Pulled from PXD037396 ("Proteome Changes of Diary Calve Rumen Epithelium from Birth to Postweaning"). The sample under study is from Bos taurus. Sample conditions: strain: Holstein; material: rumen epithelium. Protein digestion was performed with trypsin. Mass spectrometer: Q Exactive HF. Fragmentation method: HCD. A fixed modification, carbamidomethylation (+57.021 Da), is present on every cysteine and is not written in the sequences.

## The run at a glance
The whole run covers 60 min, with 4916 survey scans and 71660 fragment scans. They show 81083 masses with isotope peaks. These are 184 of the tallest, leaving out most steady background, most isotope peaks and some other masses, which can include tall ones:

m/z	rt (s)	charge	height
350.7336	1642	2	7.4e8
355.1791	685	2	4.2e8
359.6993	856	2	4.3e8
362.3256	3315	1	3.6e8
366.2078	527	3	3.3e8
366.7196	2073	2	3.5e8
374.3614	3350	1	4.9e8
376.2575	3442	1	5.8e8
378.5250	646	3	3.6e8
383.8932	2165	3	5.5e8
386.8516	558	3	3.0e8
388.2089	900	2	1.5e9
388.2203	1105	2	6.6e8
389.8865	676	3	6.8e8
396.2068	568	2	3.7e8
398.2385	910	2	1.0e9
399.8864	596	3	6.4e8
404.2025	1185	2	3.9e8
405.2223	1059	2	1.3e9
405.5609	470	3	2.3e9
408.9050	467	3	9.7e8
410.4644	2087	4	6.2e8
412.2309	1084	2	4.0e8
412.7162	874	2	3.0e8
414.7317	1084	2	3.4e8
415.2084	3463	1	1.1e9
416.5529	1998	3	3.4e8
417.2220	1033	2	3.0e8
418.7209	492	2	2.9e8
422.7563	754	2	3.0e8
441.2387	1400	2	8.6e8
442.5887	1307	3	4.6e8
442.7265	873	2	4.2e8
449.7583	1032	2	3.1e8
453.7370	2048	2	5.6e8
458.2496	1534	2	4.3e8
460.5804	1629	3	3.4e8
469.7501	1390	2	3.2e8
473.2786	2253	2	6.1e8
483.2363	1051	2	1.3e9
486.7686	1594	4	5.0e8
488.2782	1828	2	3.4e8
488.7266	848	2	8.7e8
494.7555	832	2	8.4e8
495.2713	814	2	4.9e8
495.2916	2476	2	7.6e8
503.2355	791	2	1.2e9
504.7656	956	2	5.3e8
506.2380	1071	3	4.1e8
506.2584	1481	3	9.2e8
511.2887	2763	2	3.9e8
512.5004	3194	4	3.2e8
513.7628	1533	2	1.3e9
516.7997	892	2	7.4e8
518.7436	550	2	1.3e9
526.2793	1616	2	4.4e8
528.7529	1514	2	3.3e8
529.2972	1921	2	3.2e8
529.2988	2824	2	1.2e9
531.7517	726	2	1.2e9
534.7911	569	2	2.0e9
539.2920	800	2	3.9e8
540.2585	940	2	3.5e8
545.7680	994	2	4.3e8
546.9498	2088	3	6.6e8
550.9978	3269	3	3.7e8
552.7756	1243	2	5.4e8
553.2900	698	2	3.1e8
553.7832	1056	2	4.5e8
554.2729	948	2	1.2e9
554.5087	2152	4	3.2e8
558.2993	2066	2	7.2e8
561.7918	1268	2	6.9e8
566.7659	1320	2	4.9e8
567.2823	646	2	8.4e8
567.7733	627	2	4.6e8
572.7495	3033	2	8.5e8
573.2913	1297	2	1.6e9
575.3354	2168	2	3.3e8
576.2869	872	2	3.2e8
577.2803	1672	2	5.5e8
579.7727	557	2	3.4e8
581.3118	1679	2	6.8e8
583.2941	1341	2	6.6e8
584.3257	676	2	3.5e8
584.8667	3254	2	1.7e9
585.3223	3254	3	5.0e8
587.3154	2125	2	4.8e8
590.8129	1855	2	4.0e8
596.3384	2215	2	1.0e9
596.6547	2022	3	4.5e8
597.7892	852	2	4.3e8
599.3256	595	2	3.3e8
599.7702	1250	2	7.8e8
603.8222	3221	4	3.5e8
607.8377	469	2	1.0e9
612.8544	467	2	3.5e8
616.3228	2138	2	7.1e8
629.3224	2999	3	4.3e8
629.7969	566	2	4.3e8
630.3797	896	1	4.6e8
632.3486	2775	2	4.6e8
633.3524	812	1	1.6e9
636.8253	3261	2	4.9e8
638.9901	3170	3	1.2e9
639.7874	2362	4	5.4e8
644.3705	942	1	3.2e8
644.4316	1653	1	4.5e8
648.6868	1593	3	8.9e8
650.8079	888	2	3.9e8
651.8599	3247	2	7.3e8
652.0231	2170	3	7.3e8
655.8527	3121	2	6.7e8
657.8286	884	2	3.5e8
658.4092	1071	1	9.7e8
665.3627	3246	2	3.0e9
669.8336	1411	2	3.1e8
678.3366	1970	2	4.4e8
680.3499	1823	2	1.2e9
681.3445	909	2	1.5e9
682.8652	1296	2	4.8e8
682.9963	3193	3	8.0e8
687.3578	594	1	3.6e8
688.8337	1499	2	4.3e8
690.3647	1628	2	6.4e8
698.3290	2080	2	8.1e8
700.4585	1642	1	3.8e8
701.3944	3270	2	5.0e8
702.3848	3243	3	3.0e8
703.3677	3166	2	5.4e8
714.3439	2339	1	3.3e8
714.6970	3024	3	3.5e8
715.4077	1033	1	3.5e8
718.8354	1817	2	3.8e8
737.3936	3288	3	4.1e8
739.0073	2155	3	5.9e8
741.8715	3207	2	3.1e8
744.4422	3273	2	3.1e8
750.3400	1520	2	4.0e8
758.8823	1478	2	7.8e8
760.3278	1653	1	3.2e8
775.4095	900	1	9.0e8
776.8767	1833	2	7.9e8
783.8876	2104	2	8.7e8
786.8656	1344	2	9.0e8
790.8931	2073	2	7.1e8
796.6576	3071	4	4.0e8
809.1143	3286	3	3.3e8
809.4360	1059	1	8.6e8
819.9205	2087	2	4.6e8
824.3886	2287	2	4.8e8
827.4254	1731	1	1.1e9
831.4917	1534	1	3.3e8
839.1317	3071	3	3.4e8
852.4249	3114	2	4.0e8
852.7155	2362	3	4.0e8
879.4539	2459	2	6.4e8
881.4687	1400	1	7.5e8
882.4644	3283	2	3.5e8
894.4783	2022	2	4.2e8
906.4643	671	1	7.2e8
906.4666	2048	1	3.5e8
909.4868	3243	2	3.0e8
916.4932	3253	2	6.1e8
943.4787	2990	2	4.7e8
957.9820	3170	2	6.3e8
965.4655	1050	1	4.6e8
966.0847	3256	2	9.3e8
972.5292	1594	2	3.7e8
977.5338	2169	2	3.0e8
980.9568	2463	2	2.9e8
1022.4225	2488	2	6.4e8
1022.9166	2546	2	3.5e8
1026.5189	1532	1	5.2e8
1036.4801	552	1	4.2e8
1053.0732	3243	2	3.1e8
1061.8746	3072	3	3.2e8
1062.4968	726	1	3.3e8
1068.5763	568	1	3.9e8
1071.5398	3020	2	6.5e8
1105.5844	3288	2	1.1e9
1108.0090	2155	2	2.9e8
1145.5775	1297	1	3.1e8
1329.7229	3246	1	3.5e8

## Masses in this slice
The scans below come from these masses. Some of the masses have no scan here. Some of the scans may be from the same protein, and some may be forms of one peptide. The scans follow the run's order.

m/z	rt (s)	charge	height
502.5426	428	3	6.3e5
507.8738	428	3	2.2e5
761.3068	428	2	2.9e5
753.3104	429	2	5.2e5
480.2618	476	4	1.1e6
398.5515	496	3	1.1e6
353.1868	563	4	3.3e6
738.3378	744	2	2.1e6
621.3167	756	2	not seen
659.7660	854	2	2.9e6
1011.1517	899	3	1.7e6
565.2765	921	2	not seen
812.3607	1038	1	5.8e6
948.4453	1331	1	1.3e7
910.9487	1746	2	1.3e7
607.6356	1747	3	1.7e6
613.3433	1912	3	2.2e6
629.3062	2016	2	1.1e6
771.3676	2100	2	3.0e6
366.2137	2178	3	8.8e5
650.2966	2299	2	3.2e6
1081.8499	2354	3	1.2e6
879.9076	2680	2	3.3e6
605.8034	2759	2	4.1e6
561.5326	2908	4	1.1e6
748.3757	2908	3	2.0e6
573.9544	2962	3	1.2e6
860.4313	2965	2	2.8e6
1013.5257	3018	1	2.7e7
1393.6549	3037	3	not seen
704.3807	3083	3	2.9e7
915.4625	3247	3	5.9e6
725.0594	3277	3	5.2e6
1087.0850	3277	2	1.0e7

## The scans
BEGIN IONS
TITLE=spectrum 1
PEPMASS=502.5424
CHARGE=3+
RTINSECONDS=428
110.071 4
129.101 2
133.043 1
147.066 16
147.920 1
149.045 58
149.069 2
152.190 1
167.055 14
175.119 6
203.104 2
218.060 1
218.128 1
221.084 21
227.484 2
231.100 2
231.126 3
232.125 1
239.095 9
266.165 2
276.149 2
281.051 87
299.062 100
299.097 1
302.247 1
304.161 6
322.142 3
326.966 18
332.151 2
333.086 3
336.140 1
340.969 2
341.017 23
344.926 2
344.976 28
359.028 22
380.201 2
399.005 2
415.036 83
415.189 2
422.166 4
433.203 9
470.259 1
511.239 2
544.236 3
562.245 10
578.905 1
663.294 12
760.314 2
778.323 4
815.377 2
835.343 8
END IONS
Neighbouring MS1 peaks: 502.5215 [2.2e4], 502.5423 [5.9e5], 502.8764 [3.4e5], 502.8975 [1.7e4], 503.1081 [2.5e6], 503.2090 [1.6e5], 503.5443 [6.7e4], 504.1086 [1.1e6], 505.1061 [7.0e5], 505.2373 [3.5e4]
Marked peaks: imm H (110.071), imm C(cam) (133.043), y1 (175.119), y2 (304.161), y5 2+ (332.151), b5 2+ (336.140), b3 (380.201), y3-H2O (415.189), b7 2+ (422.166), y3 (433.203), b4 (511.239), y4-H2O (544.236), y4 (562.245), y5 (663.294), y6-H2O (760.314), y6 (778.323), y7 (835.343)
Peptide: KHNMCGDTEEER
Confidence in the match: 90%
Lower-ranked matches: n/a

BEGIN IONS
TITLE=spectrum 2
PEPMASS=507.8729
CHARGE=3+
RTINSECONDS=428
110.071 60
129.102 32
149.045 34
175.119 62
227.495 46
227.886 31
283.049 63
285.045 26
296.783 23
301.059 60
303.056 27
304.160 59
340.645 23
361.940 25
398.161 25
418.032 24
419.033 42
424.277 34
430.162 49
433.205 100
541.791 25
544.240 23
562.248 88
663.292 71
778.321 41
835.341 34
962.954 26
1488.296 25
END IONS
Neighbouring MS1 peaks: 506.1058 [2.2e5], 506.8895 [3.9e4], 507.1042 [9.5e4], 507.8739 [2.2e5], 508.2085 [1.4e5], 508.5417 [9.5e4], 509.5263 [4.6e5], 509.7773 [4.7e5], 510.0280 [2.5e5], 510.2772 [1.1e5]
Compared with scan 1, the neutral mass is about 15.99 Da heavier. Shared peaks include that scan's y1, y2, y3, y4, y5, y6 and y7. Moved by the same mass, divided by the ion's charge: that scan's b7 2+ to 430.162.
Marked peaks: imm H (110.071), y1 (175.119), y2 (304.160), b7 2+ (430.162), y3 (433.205), y4-H2O (544.240), y4 (562.248), y5 (663.292), y6 (778.321), y7 (835.341)
Peptide: KHNM(+15.99)CGDTEEER
Confidence in the match: 99%
Lower-ranked matches: n/a

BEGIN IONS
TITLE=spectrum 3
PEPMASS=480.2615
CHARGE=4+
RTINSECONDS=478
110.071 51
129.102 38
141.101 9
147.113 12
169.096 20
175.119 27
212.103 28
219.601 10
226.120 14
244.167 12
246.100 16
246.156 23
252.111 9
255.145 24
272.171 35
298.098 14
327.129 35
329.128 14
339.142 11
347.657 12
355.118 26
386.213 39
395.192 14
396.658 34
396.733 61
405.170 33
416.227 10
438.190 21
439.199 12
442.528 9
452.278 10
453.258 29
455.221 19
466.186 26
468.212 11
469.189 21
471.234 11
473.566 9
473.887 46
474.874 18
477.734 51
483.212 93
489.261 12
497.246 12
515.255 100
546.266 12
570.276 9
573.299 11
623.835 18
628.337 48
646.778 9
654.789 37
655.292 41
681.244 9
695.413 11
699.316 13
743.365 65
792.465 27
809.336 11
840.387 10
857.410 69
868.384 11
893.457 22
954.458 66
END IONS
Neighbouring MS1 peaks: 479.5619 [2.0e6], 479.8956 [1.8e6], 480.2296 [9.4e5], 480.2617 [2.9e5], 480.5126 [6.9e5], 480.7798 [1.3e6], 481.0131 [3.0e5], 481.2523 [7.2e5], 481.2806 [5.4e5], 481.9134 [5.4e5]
Marked peaks: imm H (110.071), y1 (175.119), y2 (246.156), y11 3+ (416.227), b4-NH3 (455.221), b5 (573.299), y11 2+ (623.835), y8 (893.457)
Peptide: KQQSTVPQKPHQVADAR
Confidence in the match: 90%
Lower-ranked matches: n/a
Another precursor seems to contribute: KGCHPNDIENPR/3 at m/z 479.56, with y2 (272.171), y3 (386.213), b4 (483.212), y4 (515.255), y5 (628.337), y6 (743.365), b7 (809.336), y7 (857.410), y8 (954.458)

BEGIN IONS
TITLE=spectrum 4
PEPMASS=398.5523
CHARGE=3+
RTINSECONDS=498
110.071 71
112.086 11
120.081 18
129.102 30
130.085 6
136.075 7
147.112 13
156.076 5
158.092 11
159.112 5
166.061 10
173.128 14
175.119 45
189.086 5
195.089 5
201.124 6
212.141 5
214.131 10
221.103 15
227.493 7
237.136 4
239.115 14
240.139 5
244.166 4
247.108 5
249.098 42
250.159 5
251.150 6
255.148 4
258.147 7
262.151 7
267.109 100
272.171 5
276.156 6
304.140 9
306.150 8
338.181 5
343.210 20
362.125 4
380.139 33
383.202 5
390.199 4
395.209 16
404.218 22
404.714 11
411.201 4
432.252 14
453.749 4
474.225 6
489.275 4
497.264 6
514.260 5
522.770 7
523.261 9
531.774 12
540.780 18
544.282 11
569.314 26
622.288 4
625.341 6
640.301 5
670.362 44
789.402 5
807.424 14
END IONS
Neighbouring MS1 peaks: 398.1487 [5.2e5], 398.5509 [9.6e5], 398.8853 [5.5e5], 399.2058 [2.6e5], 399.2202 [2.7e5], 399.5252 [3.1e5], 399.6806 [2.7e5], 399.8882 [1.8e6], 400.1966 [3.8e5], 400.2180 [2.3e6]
Marked peaks: imm H (110.071), imm R-NH3 (112.086), y1-NH3 (158.092), a2 (173.128), y1 (175.119), b2 (201.124), int(SAV) (258.147), y5-H2O 2+ (276.156), int(VHT) (338.181), y7-H2O 2+ (395.209), y7 2+ (404.218), int(SSVH) (411.201), y4 (432.252), y8 2+ (453.749), y9 2+ (497.264), y10-H2O 2+ (531.774), y10 2+ (540.780), y5 (569.314), y6 (670.362), y7-H2O (789.402), y7 (807.424)
Peptide: LSSVHTHSAVR
Confidence in the match: 99%
Lower-ranked matches: n/a

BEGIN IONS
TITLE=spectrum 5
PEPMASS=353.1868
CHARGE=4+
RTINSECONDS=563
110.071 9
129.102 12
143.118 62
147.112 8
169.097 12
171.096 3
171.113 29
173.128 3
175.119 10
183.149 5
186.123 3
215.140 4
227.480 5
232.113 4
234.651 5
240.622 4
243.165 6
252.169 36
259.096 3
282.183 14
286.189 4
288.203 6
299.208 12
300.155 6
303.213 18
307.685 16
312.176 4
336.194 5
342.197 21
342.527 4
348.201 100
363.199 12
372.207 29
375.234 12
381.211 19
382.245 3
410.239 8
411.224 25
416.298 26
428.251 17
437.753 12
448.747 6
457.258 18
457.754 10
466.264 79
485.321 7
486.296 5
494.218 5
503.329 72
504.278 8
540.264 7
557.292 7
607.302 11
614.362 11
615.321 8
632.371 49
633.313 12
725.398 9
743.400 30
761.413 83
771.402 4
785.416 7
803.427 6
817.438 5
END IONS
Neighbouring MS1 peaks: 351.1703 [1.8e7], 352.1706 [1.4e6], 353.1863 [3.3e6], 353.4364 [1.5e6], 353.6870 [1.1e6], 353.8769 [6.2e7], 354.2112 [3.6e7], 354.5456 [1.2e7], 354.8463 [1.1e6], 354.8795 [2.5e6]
Marked peaks: imm H (110.071), y1 (175.119), y2 (312.176), b4 (494.218), y5 (607.302), b7-H2O (785.416), b7 (803.427), y7 (817.438)
Peptide: VPHCVPISAHHR
Confidence in the match: 90%
Lower-ranked matches: n/a
Another precursor seems to contribute: KGIEESLRK/3 at m/z 353.88, with y1 (147.112), b2 (186.123), b3 (299.208), y2 (303.213), y3 (416.298), b4 (428.251), y4 (503.329), b5 (557.292), y5 (632.371), y6 (761.413)

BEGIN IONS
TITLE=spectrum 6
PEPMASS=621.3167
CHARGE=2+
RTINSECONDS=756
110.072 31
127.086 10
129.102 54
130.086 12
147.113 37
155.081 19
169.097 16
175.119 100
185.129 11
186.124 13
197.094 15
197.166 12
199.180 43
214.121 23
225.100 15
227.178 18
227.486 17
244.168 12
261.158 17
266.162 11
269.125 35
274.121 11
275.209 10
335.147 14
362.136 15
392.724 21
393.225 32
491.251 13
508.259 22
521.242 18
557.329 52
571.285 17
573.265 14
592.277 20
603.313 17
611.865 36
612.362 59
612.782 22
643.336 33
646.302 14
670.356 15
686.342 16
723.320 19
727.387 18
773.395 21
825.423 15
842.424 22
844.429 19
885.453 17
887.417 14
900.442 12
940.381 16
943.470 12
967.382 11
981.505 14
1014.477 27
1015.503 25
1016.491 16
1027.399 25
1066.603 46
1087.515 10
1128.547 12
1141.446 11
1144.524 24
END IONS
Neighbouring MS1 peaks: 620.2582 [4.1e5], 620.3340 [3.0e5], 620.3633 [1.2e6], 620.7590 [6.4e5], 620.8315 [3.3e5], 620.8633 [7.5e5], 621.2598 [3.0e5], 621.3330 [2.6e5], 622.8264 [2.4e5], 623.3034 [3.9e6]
Marked peaks: imm H (110.072), y1-H2O (129.102), y1-NH3 (130.086), y1 (147.113), b2 (185.129), y5 (571.285), y6 (670.356), y8 (943.470), y10 (1128.547)
Peptide: IANCIVHSAEK
Confidence in the match: 90%
Lower-ranked matches: n/a
Another precursor seems to contribute: VNSGCMAMENK/2 at m/z 620.76, with b2 (214.121), y2 (261.158), y4 (521.242), y5 (592.277), y6 (723.320), y9 (1027.399), y10 (1141.446)

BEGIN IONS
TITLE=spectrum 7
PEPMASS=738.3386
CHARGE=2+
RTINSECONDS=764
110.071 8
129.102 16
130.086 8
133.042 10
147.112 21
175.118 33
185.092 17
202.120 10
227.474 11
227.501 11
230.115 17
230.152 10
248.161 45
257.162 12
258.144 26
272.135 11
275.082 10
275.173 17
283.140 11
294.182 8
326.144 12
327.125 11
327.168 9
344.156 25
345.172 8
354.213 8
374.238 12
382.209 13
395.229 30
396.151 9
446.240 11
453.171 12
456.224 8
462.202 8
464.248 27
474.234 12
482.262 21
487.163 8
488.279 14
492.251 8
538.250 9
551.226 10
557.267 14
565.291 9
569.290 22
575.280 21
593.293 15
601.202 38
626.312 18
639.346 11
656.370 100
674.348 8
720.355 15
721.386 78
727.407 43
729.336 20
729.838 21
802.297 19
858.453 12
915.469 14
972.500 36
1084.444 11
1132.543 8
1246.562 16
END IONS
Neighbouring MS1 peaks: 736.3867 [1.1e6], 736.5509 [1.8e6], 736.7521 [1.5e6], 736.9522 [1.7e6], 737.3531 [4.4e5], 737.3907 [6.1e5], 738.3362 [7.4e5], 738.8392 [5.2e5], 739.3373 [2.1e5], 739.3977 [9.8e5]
Marked peaks: y1-H2O (129.102), y1-NH3 (130.086), imm C(cam) (133.042), y1 (147.112), a2 (202.120), b2 (230.115), y2-H2O (257.162), y2-NH3 (258.144), int(GGC) (275.082), y2 (275.173), int(PAN) (283.140), b4-H2O (326.144), b4-NH3 (327.125), b4 (344.156), y3 (374.238), int(PANV) (382.209), b5-NH3 (487.163), y4 (488.279), b7-NH3 (601.202), y6-NH3 (639.346), y6 (656.370), y7 (727.407), precursor-H2O 2+ (729.336), precursor-NH3 2+ (729.838), b9-H2O (802.297), y8 (858.453), y9 (915.469), y10 (972.500), b12-H2O (1084.444), y13 (1246.562)
Peptide: QTGGCGGMAPANVQK
Confidence in the match: 99%
Lower-ranked matches: n/a

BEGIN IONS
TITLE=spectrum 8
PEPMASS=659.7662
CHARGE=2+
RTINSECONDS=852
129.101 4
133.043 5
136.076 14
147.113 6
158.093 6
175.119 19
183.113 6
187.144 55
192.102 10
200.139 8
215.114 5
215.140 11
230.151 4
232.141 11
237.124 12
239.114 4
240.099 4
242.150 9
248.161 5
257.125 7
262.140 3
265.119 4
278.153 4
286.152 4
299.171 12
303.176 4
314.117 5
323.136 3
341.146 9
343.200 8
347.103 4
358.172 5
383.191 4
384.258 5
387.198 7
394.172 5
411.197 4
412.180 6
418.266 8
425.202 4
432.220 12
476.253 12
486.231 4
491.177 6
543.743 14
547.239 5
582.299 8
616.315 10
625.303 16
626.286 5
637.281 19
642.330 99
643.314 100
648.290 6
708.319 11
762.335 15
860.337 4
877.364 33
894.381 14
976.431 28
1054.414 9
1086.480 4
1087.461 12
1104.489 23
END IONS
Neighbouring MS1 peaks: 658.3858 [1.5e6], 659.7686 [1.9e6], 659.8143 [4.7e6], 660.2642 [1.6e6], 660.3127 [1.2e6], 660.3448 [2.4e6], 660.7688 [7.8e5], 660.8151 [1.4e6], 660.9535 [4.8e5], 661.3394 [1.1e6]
Marked peaks: y1-H2O (129.101), imm C(cam) (133.043), imm Y (136.076), y1 (147.113), a2 (237.124), y2 (262.140), b2 (265.119), y3 (425.202), y5 (637.281), y6 (708.319), y8-NH3 (877.364), y8 (894.381), y9 (1054.414)
Peptide: YTCGEAPDYDK
Confidence in the match: 99%
Lower-ranked matches: n/a
Another precursor seems to contribute: TIQVDNTDAEGR/2 at m/z 659.82, with y1 (175.119), b2 (215.140), y2 (232.141), b3 (343.200), y4 (432.220), y6 (648.290), y7 (762.335), y9 (976.431), y10 (1104.489)

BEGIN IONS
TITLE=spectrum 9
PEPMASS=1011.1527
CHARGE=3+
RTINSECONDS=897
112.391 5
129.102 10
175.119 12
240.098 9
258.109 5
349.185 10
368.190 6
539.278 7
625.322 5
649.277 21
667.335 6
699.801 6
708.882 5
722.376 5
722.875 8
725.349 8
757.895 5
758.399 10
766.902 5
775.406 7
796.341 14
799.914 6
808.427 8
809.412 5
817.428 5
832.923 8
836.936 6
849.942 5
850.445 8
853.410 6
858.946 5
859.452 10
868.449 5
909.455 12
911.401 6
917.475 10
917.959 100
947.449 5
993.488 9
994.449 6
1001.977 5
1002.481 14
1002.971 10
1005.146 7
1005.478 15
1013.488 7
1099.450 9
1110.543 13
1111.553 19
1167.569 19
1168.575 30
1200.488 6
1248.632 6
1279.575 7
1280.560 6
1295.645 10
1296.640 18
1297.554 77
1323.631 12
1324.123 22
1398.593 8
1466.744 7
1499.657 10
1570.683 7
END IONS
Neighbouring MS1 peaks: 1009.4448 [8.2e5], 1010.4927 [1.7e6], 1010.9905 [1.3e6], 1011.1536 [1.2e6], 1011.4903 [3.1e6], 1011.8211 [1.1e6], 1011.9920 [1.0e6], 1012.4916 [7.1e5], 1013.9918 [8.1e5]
Marked peaks: y1 (175.119), b2-H2O (240.098), b2 (258.109), y3 (349.185), b3-H2O (368.190), y13 2+ (649.277), y14 2+ (699.801), b13-H2O 2+ (722.376), b13-NH3 2+ (722.875), b14-H2O 2+ (757.895), b14-NH3 2+ (758.399), b14 2+ (766.902), y8 (796.341), b15-H2O 2+ (808.427), b15 2+ (817.428), b16-H2O 2+ (858.946), b16-NH3 2+ (859.452), precursor-H2O 3+ (1005.146), precursor-NH3 3+ (1005.478), y11 (1099.450), y12 (1200.488), b11-NH3 (1248.632), y13 (1297.554), y26 2+ (1323.631), y26 2+ isotope (1324.123), y14 (1398.593), y15 (1499.657), y16 (1570.683)
Peptide: QEKPAERPVETPVATTPTSTDSTSGDSSR
Confidence in the match: 90%
Lower-ranked matches: n/a

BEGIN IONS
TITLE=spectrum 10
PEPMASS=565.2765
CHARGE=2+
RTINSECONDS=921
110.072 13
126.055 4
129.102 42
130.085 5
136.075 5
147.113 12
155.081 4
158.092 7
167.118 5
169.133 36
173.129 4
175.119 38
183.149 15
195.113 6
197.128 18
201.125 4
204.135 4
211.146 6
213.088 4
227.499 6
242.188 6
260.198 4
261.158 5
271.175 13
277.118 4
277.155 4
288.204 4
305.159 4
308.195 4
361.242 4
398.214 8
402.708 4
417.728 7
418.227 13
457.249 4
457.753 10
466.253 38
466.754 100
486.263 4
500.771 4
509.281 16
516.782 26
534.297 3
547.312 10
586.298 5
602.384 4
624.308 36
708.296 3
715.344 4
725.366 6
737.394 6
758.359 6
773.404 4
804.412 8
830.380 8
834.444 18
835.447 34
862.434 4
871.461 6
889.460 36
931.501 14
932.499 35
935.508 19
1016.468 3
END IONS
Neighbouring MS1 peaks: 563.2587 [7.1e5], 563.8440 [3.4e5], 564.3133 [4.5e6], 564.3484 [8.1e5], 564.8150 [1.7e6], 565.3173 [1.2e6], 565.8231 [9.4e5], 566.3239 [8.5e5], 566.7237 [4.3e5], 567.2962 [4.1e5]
Marked peaks: y1-NH3 (158.092), a2 (173.129), y1 (175.119), b2 (201.125), y5 (586.298), y6 (715.344), y7 (830.380), y9 (1016.468)
Peptide: LSVDEGPQER
Confidence in the match: 90%
Lower-ranked matches: n/a

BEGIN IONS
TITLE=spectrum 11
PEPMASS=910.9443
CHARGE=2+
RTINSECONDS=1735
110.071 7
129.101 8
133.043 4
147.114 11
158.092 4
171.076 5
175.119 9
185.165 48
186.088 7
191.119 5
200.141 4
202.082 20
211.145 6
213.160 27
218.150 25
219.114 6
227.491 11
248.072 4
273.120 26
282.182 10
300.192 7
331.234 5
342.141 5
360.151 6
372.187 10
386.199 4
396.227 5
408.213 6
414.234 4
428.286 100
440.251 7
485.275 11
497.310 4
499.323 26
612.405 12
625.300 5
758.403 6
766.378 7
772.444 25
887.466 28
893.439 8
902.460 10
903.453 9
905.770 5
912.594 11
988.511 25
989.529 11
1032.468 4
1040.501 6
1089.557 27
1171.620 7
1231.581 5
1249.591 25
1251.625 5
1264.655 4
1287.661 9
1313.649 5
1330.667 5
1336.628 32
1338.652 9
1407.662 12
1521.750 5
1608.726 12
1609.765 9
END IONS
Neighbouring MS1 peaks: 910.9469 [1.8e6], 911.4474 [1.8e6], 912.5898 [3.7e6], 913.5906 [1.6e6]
Marked peaks: imm H (110.071), y1-H2O (129.101), y1 (147.114), a2 (191.119), b2 (219.114), y4 (408.213), y8 (766.378), y9 (903.453), y10 (1040.501)
Peptide: FAASGSFLHHMAGVSSSK
Confidence in the match: 90%
Lower-ranked matches: n/a

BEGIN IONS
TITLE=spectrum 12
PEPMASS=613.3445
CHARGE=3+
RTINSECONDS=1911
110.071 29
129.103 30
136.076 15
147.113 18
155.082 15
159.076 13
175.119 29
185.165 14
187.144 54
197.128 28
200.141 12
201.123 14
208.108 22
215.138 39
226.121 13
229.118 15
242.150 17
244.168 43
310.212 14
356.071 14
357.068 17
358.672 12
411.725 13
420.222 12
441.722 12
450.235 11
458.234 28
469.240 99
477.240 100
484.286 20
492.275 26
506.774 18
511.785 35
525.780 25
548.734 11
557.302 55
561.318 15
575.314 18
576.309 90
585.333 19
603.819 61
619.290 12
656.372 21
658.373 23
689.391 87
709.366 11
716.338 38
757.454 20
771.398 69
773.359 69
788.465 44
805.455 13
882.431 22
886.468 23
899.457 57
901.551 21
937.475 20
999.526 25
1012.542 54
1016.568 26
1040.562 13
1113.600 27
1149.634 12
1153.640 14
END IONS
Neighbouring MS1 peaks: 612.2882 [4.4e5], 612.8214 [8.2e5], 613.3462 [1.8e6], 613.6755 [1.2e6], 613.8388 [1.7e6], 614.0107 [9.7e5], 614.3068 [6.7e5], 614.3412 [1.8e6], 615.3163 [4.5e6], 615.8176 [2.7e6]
Marked peaks: imm H (110.071), y1 (175.119), a2 (201.123), b2 (229.118), b7 2+ (411.725), y4 (420.222), b8 2+ (469.240), y5 (477.240), b9 2+ (525.780), b10 2+ (575.314), y6 (576.309), y7 (689.391), y8 (788.465), y15 2+ (805.455), y9 (901.551), b8 (937.475), y10 (1016.568), b10 (1149.634), y11 (1153.640)
Peptide: LDKSQIHDIVLVGGSTR
Confidence in the match: 99%
Lower-ranked matches: n/a

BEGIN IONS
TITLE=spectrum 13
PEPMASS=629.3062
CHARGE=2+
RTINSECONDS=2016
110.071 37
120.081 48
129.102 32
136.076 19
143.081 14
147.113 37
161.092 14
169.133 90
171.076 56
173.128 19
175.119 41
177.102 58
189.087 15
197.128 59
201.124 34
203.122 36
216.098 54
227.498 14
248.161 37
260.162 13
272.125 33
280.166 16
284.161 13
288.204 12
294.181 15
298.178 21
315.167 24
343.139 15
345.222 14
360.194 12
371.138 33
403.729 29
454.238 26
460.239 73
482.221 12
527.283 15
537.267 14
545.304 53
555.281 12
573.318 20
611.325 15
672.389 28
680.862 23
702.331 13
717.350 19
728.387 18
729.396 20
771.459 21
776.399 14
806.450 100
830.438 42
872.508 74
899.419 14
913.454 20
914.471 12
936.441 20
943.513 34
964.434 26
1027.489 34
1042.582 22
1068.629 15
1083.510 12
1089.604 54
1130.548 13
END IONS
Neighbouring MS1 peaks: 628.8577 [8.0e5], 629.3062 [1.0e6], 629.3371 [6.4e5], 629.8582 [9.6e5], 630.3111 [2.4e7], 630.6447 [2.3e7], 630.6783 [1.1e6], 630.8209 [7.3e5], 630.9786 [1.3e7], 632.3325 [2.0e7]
Marked peaks: imm H (110.071), imm F (120.081), y1-H2O (129.102), y1 (147.113), a2 (203.122), y2 (294.181), y5 2+ (315.167), b4 (482.221), y6 (776.399), y7 (913.454), a8 (936.441), b8 (964.434), y8 (1027.489)
Peptide: MVNHFIAEFK with a sodium ion in place of a proton (+21.982 Da) (unlocalised)
Confidence in the match: 75%
Lower-ranked matches: n/a

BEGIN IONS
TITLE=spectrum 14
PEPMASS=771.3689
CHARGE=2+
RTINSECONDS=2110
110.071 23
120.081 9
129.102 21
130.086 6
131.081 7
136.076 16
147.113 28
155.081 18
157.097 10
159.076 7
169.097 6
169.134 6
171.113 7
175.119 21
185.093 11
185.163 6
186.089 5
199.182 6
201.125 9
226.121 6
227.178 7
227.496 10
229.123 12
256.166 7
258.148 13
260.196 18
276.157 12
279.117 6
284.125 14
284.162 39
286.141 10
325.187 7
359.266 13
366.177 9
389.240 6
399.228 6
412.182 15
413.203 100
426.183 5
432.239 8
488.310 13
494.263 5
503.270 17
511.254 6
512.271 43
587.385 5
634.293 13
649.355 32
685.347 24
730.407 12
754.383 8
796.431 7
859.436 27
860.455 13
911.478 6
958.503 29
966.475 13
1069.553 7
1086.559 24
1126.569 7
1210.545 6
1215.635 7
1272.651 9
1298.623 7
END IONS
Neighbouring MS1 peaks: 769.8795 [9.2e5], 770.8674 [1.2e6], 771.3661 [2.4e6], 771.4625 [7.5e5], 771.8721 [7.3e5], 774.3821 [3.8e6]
Marked peaks: y1 (175.119), int(PGE) (284.125), int(PGEQ) (412.182), y3 (432.239), y4 (503.270), int(PGEQV) (511.254), y12 2+ (685.347), y6 (730.407), y7 (859.436), y8 (958.503), y9-NH3 (1069.553), y9 (1086.559), y10 (1215.635), y11 (1272.651)
Peptide: GDPGEQVEQVAWAR
Confidence in the match: 99%
Lower-ranked matches: n/a

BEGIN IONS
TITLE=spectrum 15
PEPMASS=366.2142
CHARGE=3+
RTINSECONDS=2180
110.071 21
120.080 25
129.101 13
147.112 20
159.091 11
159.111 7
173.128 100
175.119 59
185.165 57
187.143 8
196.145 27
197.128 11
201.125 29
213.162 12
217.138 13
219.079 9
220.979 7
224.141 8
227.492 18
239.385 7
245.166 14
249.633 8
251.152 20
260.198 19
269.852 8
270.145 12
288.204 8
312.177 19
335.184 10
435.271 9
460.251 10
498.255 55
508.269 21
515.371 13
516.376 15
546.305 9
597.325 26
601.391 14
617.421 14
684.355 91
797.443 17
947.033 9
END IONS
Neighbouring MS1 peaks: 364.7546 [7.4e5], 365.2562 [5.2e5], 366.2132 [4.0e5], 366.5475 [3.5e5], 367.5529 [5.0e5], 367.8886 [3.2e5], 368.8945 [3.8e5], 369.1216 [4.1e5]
Marked peaks: imm H (110.071), imm W (159.091), int(LS-CO) (173.128), y1 (175.119), a2 (185.165), int(LS) (201.125), b2 (213.162), y3 2+ (249.633), y2 (312.177), y3 (498.255), y4 (597.325), y5 (684.355), y6 (797.443)
Peptide: VLSLSVWHR
Confidence in the match: 99%
Lower-ranked matches: n/a

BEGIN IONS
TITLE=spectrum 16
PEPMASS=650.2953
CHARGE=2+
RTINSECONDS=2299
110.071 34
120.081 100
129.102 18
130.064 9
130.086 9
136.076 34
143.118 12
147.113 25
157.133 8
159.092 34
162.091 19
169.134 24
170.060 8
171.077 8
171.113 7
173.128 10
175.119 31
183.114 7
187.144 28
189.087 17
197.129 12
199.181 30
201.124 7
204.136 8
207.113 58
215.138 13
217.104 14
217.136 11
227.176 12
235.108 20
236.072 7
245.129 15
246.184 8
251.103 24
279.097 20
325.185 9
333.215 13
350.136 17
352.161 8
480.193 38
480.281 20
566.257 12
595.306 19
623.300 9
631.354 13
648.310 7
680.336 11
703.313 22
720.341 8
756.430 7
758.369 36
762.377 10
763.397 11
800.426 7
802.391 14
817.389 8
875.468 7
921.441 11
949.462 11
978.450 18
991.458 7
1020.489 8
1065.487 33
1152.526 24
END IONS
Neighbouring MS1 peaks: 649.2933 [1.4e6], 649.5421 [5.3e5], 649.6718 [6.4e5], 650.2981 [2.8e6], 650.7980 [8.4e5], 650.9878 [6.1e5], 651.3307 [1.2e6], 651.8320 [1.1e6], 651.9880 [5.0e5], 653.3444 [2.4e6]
Marked peaks: imm F (120.081), y1-H2O (129.102), y1-NH3 (130.086), imm Y (136.076), y1 (147.113), a2 (207.113), b2 (235.108), y2 (246.184), y3 (333.215), int(DFS) (350.136), y4 (480.281), y5 (595.306), y6 (758.369), y7 (921.441), y8 (978.450), y9 (1065.487), y10 (1152.526)
Peptide: FSSGYYDFSVK
Confidence in the match: 99%
Lower-ranked matches: n/a

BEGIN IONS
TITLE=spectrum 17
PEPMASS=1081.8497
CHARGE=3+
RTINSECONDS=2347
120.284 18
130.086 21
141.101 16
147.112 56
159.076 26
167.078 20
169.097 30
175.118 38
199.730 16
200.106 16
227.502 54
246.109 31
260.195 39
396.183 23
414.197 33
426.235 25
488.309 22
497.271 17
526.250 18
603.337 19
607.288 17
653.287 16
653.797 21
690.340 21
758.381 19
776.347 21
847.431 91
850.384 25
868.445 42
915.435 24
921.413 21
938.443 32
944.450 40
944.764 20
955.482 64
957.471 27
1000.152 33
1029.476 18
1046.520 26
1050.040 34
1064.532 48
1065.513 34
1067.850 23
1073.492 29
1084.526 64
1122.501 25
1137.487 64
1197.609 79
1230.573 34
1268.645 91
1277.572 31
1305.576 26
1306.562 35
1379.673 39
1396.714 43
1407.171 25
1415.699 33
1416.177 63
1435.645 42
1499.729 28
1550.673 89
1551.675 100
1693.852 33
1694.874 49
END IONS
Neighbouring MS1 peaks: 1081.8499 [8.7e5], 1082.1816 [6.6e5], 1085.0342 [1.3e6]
Marked peaks: y1-NH3 (130.086), int(PA-CO) (141.101), y1 (147.112), b2 (159.076), int(PA) (169.097), b3 (246.109), y2 (260.195), b5-H2O (396.183), b5 (414.197), int(PSLQ) (426.235), y4 (488.309), int(PSLQA) (497.271), y5 (603.337), y12-NH3 2+ (690.340), y15 2+ (847.431), y7 (868.445), b19-H2O 2+ (915.435), b10 (921.413), y8-NH3 (938.443), y8 (955.482), y28 3+ (1000.152), y9 (1084.526), y10 (1197.609), y11 (1268.645), b13 (1277.572), y12-NH3 (1379.673), y12 (1396.714), y26-NH3 2+ (1407.171), y26 2+ (1415.699), b15 (1435.645), y28 2+ (1499.729), b16 (1550.673), b16 isotope (1551.675), y15 (1693.852)
Peptide: TGSPAPSADHVQEASDPSLQALESHQDDILK
Confidence in the match: 99%
Lower-ranked matches: n/a

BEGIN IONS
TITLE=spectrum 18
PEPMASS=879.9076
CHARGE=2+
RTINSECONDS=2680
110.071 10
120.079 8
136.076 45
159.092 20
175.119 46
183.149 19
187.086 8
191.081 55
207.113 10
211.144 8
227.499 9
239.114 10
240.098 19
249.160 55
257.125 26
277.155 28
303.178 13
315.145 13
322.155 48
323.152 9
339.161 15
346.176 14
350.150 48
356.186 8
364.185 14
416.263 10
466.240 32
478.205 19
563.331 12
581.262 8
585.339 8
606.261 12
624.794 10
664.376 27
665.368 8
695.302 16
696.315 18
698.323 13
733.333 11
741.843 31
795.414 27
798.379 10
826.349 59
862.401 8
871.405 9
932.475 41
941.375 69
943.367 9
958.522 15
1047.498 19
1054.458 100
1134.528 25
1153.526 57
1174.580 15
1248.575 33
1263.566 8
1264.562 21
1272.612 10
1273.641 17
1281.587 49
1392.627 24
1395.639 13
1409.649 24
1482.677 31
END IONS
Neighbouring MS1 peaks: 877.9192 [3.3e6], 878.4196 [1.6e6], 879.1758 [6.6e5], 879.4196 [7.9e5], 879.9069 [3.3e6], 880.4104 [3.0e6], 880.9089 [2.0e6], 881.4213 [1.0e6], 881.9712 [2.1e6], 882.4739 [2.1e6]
Marked peaks: imm H (110.071), imm F (120.079), imm Y (136.076), y1 (175.119), a2 (249.160), b2 (277.155), y2 (303.178), b3-H2O (346.176), b3 (364.185), y3 (416.263), y4 (563.331), y10 2+ (624.794), y5 (664.376), b6-NH3 (695.302), y11 2+ (698.323), y12-NH3 2+ (733.333), y12 2+ (741.843), y6 (795.414), y13 2+ (798.379), precursor-NH3 2+ (871.405), y7 (932.475), y8 (1047.498), y9 (1134.528), y10 (1248.575), y11 (1395.639), y12 (1482.677)
Peptide: YLSFNSDHMTFLQR
Confidence in the match: 90%
Lower-ranked matches: n/a
Another precursor seems to contribute: YWQQVIDMNDYQR/2 at m/z 879.90, with b2 (350.150), y3 (466.240), b3 (478.205), y6 (826.349), y7 (941.375), y8 (1054.458), y9 (1153.526), y10 (1281.587), y11 (1409.649)

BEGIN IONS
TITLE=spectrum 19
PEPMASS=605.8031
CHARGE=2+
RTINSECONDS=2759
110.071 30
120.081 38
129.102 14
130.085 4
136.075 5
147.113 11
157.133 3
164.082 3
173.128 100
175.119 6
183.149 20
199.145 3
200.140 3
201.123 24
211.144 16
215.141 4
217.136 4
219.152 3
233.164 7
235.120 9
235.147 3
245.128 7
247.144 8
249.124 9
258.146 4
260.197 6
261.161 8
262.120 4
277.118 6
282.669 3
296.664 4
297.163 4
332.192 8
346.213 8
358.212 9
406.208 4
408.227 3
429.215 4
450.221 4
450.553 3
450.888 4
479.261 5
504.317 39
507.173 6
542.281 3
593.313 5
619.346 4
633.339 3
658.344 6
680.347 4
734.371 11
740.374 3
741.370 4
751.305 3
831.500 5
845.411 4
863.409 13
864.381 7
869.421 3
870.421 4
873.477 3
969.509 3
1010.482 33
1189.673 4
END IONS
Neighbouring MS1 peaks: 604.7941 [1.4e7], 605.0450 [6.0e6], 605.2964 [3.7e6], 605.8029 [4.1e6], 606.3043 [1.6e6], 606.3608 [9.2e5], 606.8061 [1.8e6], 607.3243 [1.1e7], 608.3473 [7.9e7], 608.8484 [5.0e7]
Marked peaks: imm F (120.081), y1-H2O (129.102), y1-NH3 (130.085), y1 (147.113), a2 (173.128), b2 (201.123), int(FL-CO) (233.164), int(PF) (245.128), int(VF) (247.144), int(FE-CO) (249.124), y2 (260.197), int(FL) (261.161), int(FE) (277.118), int(PFL) (358.212), y4 (504.317), int(FEDD) (507.173), y5 (619.346), y6 (734.371), y7-H2O (845.411), y7 (863.409), y8 (1010.482)
Peptide: TVFEDDPFLK
Confidence in the match: 99%
Lower-ranked matches: n/a

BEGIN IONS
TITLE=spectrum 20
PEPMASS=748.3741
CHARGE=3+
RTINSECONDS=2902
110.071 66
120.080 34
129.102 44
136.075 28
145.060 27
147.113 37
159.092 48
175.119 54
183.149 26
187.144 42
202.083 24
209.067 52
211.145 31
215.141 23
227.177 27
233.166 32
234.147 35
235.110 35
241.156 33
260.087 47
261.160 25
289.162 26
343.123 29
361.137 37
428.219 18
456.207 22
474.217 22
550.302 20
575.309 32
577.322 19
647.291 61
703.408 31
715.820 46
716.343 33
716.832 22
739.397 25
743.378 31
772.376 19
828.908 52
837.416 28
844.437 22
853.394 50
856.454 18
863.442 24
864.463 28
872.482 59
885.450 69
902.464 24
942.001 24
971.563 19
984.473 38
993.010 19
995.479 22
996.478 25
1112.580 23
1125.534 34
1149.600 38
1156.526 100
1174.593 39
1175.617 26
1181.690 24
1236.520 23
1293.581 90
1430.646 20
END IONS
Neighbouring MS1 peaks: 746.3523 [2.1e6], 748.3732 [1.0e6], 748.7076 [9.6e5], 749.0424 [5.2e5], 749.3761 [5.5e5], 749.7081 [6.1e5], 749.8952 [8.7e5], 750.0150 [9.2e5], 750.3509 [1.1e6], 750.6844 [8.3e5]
Marked peaks: imm H (110.071), imm F (120.080), b2 (145.060), y1 (175.119), b3 (260.087), b4-H2O (343.123), b4 (361.137), b5-H2O (456.207), b5 (474.217), y4 (550.302), y11 2+ (647.291), y12 2+ (715.820), y13 2+ (772.376), y14 2+ (828.908), y7 (837.416), y15 2+ (885.450), y16 2+ (942.001), y8 (984.473), y10 (1156.526), y11 (1293.581), y12 (1430.646)
Peptide: SGDTLLLLHHGDFSAEEVFR
Confidence in the match: 99%
Lower-ranked matches: n/a

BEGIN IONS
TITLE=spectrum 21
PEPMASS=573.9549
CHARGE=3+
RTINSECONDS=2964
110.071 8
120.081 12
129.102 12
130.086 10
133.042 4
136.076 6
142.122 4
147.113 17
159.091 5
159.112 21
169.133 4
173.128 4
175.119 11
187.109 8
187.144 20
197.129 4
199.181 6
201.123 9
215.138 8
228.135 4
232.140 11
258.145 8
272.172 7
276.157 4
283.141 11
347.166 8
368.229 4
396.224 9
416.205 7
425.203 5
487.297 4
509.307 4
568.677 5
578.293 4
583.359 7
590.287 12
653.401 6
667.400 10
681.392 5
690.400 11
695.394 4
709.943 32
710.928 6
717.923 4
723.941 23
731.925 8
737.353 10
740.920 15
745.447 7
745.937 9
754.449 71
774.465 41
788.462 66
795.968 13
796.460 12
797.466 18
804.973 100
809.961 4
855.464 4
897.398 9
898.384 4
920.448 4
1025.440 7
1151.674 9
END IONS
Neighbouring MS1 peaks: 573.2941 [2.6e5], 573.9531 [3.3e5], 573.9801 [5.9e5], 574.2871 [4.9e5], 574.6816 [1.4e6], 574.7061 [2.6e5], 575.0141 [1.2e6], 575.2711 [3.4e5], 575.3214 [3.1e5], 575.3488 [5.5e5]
Marked peaks: imm F (120.081), imm C(cam) (133.042), a2 (159.112), y1 (175.119), b2 (187.109), y5 (590.287), y6 (737.353), y7 (897.398), y8 (1025.440)
Peptide: SVPANLLQCFGEQTR
Confidence in the match: 90%
Lower-ranked matches: n/a

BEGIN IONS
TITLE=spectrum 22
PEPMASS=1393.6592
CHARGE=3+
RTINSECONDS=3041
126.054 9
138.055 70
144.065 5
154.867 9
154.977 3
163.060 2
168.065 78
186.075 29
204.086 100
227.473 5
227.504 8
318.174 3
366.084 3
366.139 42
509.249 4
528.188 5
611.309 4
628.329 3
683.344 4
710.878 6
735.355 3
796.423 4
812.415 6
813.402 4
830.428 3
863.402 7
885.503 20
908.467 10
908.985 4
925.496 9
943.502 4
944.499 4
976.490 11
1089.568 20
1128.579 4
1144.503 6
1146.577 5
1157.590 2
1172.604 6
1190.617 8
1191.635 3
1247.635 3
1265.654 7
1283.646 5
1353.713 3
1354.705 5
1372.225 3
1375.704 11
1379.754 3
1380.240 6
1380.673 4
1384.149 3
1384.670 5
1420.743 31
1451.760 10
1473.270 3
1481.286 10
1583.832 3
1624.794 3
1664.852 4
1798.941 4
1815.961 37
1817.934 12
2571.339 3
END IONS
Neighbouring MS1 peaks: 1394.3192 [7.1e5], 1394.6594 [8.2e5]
Marked peaks: oxonium HexNAc fragment (138.055), oxonium HexNAc fragment (144.065), oxonium HexNAc-2H2O (168.065), oxonium HexNAc-H2O (186.075), oxonium HexNAc (204.086), y3 (318.174), oxonium HexHexNAc (366.139), oxonium Hex2HexNAc (528.188), b6-NH3 (611.309), b6 (628.329), y6 (683.344), y13 2+ (710.878), y7 (796.423), b8-H2O (812.415), b8-NH3 (813.402), b8 (830.428), y17 2+ (908.467), b9-H2O (925.496), b9 (943.502), b9 isotope (944.499), Y0 2+ (1379.754), y13 (1420.743), Y1 2+ (1481.286), y17-NH3 (1798.941), y17 (1815.961)
Peptide: IADTN(+1419.50)ITTIPQGLPPSLTELHLDGNK isolated at M+1
Confidence in the match: 90%
Lower-ranked matches: n/a

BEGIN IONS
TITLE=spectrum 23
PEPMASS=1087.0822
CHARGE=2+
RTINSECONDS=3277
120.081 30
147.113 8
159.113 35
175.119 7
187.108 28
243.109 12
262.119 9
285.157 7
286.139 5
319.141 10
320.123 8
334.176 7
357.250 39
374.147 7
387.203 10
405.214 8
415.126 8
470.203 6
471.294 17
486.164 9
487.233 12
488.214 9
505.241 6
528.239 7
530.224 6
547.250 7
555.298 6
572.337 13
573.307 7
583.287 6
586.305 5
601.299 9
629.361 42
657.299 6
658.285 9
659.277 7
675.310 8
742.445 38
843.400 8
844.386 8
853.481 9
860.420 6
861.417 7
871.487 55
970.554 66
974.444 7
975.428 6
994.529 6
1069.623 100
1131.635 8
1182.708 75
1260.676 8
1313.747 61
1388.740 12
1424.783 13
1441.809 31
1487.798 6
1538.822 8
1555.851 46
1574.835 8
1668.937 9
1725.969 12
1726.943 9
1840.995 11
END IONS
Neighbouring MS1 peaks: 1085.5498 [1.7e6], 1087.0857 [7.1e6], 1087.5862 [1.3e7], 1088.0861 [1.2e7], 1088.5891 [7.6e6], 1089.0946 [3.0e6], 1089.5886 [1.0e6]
Marked peaks: imm F (120.081), y1 (147.113), a2 (159.113), b2 (187.108), int(NQ) (243.109), int(FN) (262.119), int(NGL) (285.157), int(FNG) (319.141), b3 (334.176), y3 (357.250), int(NQM) (374.147), y4 (471.294), b5-H2O (487.233), b5-NH3 (488.214), b5 (505.241), y5 (572.337), b6-NH3 (601.299), y6 (629.361), y7 (742.445), b8-NH3 (843.400), y8-H2O (853.481), b8 (860.420), y8 (871.487), y9 (970.554), b9-NH3 (974.444), y10 (1069.623), y11 (1182.708), y12 (1313.747), y13-NH3 (1424.783), y13 (1441.809), y14-NH3 (1538.822), y14 (1555.851), y15 (1668.937), y16 (1725.969)
Peptide: SVFNGLNQMIVVELGTNPLK
Confidence in the match: 99%
Lower-ranked matches: n/a

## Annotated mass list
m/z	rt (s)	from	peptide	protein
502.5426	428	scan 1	KHNMCGDTEEER	GSTM3
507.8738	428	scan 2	KHNM(+15.99)CGDTEEER	GSTM3
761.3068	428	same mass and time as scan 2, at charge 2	KHNM(+15.99)CGDTEEER	GSTM3
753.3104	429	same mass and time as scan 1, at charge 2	KHNMCGDTEEER	GSTM3
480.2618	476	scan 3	KQQSTVPQKPHQVADAR	POLDIP3
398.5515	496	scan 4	LSSVHTHSAVR	AIMP2
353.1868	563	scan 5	VPHCVPISAHHR	DRG1
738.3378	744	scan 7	QTGGCGGMAPANVQK	AIMP2
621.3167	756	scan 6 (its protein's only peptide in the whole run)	IANCIVHSAEK	PPP6R3 (rests on one peptide)
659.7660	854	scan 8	YTCGEAPDYDK	GSTM3
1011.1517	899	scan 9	QEKPAERPVETPVATTPTSTDSTSGDSSR	RAD23B
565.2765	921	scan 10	LSVDEGPQER	SYTL1
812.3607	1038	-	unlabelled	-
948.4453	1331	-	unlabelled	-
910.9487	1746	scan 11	FAASGSFLHHMAGVSSSK	POLDIP3
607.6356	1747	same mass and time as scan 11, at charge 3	FAASGSFLHHMAGVSSSK	POLDIP3
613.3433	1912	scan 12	LDKSQIHDIVLVGGSTR	HSPA8
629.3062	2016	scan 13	MVNHFIAEFK, carrying a sodium ion in place of a proton (+21.982 Da) at an undetermined site (uncertain)	HSPA8, if the peptide is right
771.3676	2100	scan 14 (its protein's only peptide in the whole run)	GDPGEQVEQVAWAR	NECTIN4 (rests on one peptide)
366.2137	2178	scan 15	VLSLSVWHR	SYTL1
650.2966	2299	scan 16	FSSGYYDFSVK	RPN2
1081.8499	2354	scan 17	TGSPAPSADHVQEASDPSLQALESHQDDILK	AIMP2
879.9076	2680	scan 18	YLSFNSDHMTFLQR	UGT1A1
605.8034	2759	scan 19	TVFEDDPFLK	UGT1A1
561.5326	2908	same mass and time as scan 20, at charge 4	SGDTLLLLHHGDFSAEEVFR	TMEM43
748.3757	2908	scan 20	SGDTLLLLHHGDFSAEEVFR	TMEM43
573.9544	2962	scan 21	SVPANLLQCFGEQTR	AIMP2
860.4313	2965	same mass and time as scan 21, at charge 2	SVPANLLQCFGEQTR	AIMP2
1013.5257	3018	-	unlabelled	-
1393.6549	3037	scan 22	IADTN(+1419.50)ITTIPQGLPPSLTELHLDGNK isolated at M+1	DCN
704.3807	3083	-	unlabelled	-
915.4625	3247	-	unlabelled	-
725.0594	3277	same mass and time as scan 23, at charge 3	SVFNGLNQMIVVELGTNPLK	DCN
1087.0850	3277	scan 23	SVFNGLNQMIVVELGTNPLK	DCN

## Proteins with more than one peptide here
- Scans 1, 2 and 8: 2 peptides of Glutathione S-transferase (GSTM3, Q2KIV8). These scans cover residues 37-47 and 87-98 of its 225 residues.
- Scans 3 and 11: 2 peptides of Polymerase delta-interacting protein 3 (POLDIP3, A7YW33). These scans cover residues 102-118 and 201-218 of its 421 residues.
- Scans 4, 7, 17 and 21: 4 peptides of Aminoacyl tRNA synthase complex-interacting multifunctional protein 2 (AIMP2, Q0II26). These scans cover residues 34-64, 149-174 and 287-301 of its 320 residues.
- Scans 10 and 15: 2 peptides of Synaptotagmin-like protein 1 (SYTL1, E1BBK9). These scans cover residues 156-165 and 369-377 of its 598 residues.
- Scans 18 and 19: 2 peptides of UDP-glucuronosyltransferase (UGT1A1, A7YWD3). These scans cover residues 98-107 and 196-209 of its 533 residues.
- Scans 22 and 23: 2 peptides of Decorin (DCN, P21793). These scans cover residues 169-188 and 208-233 of its 360 residues.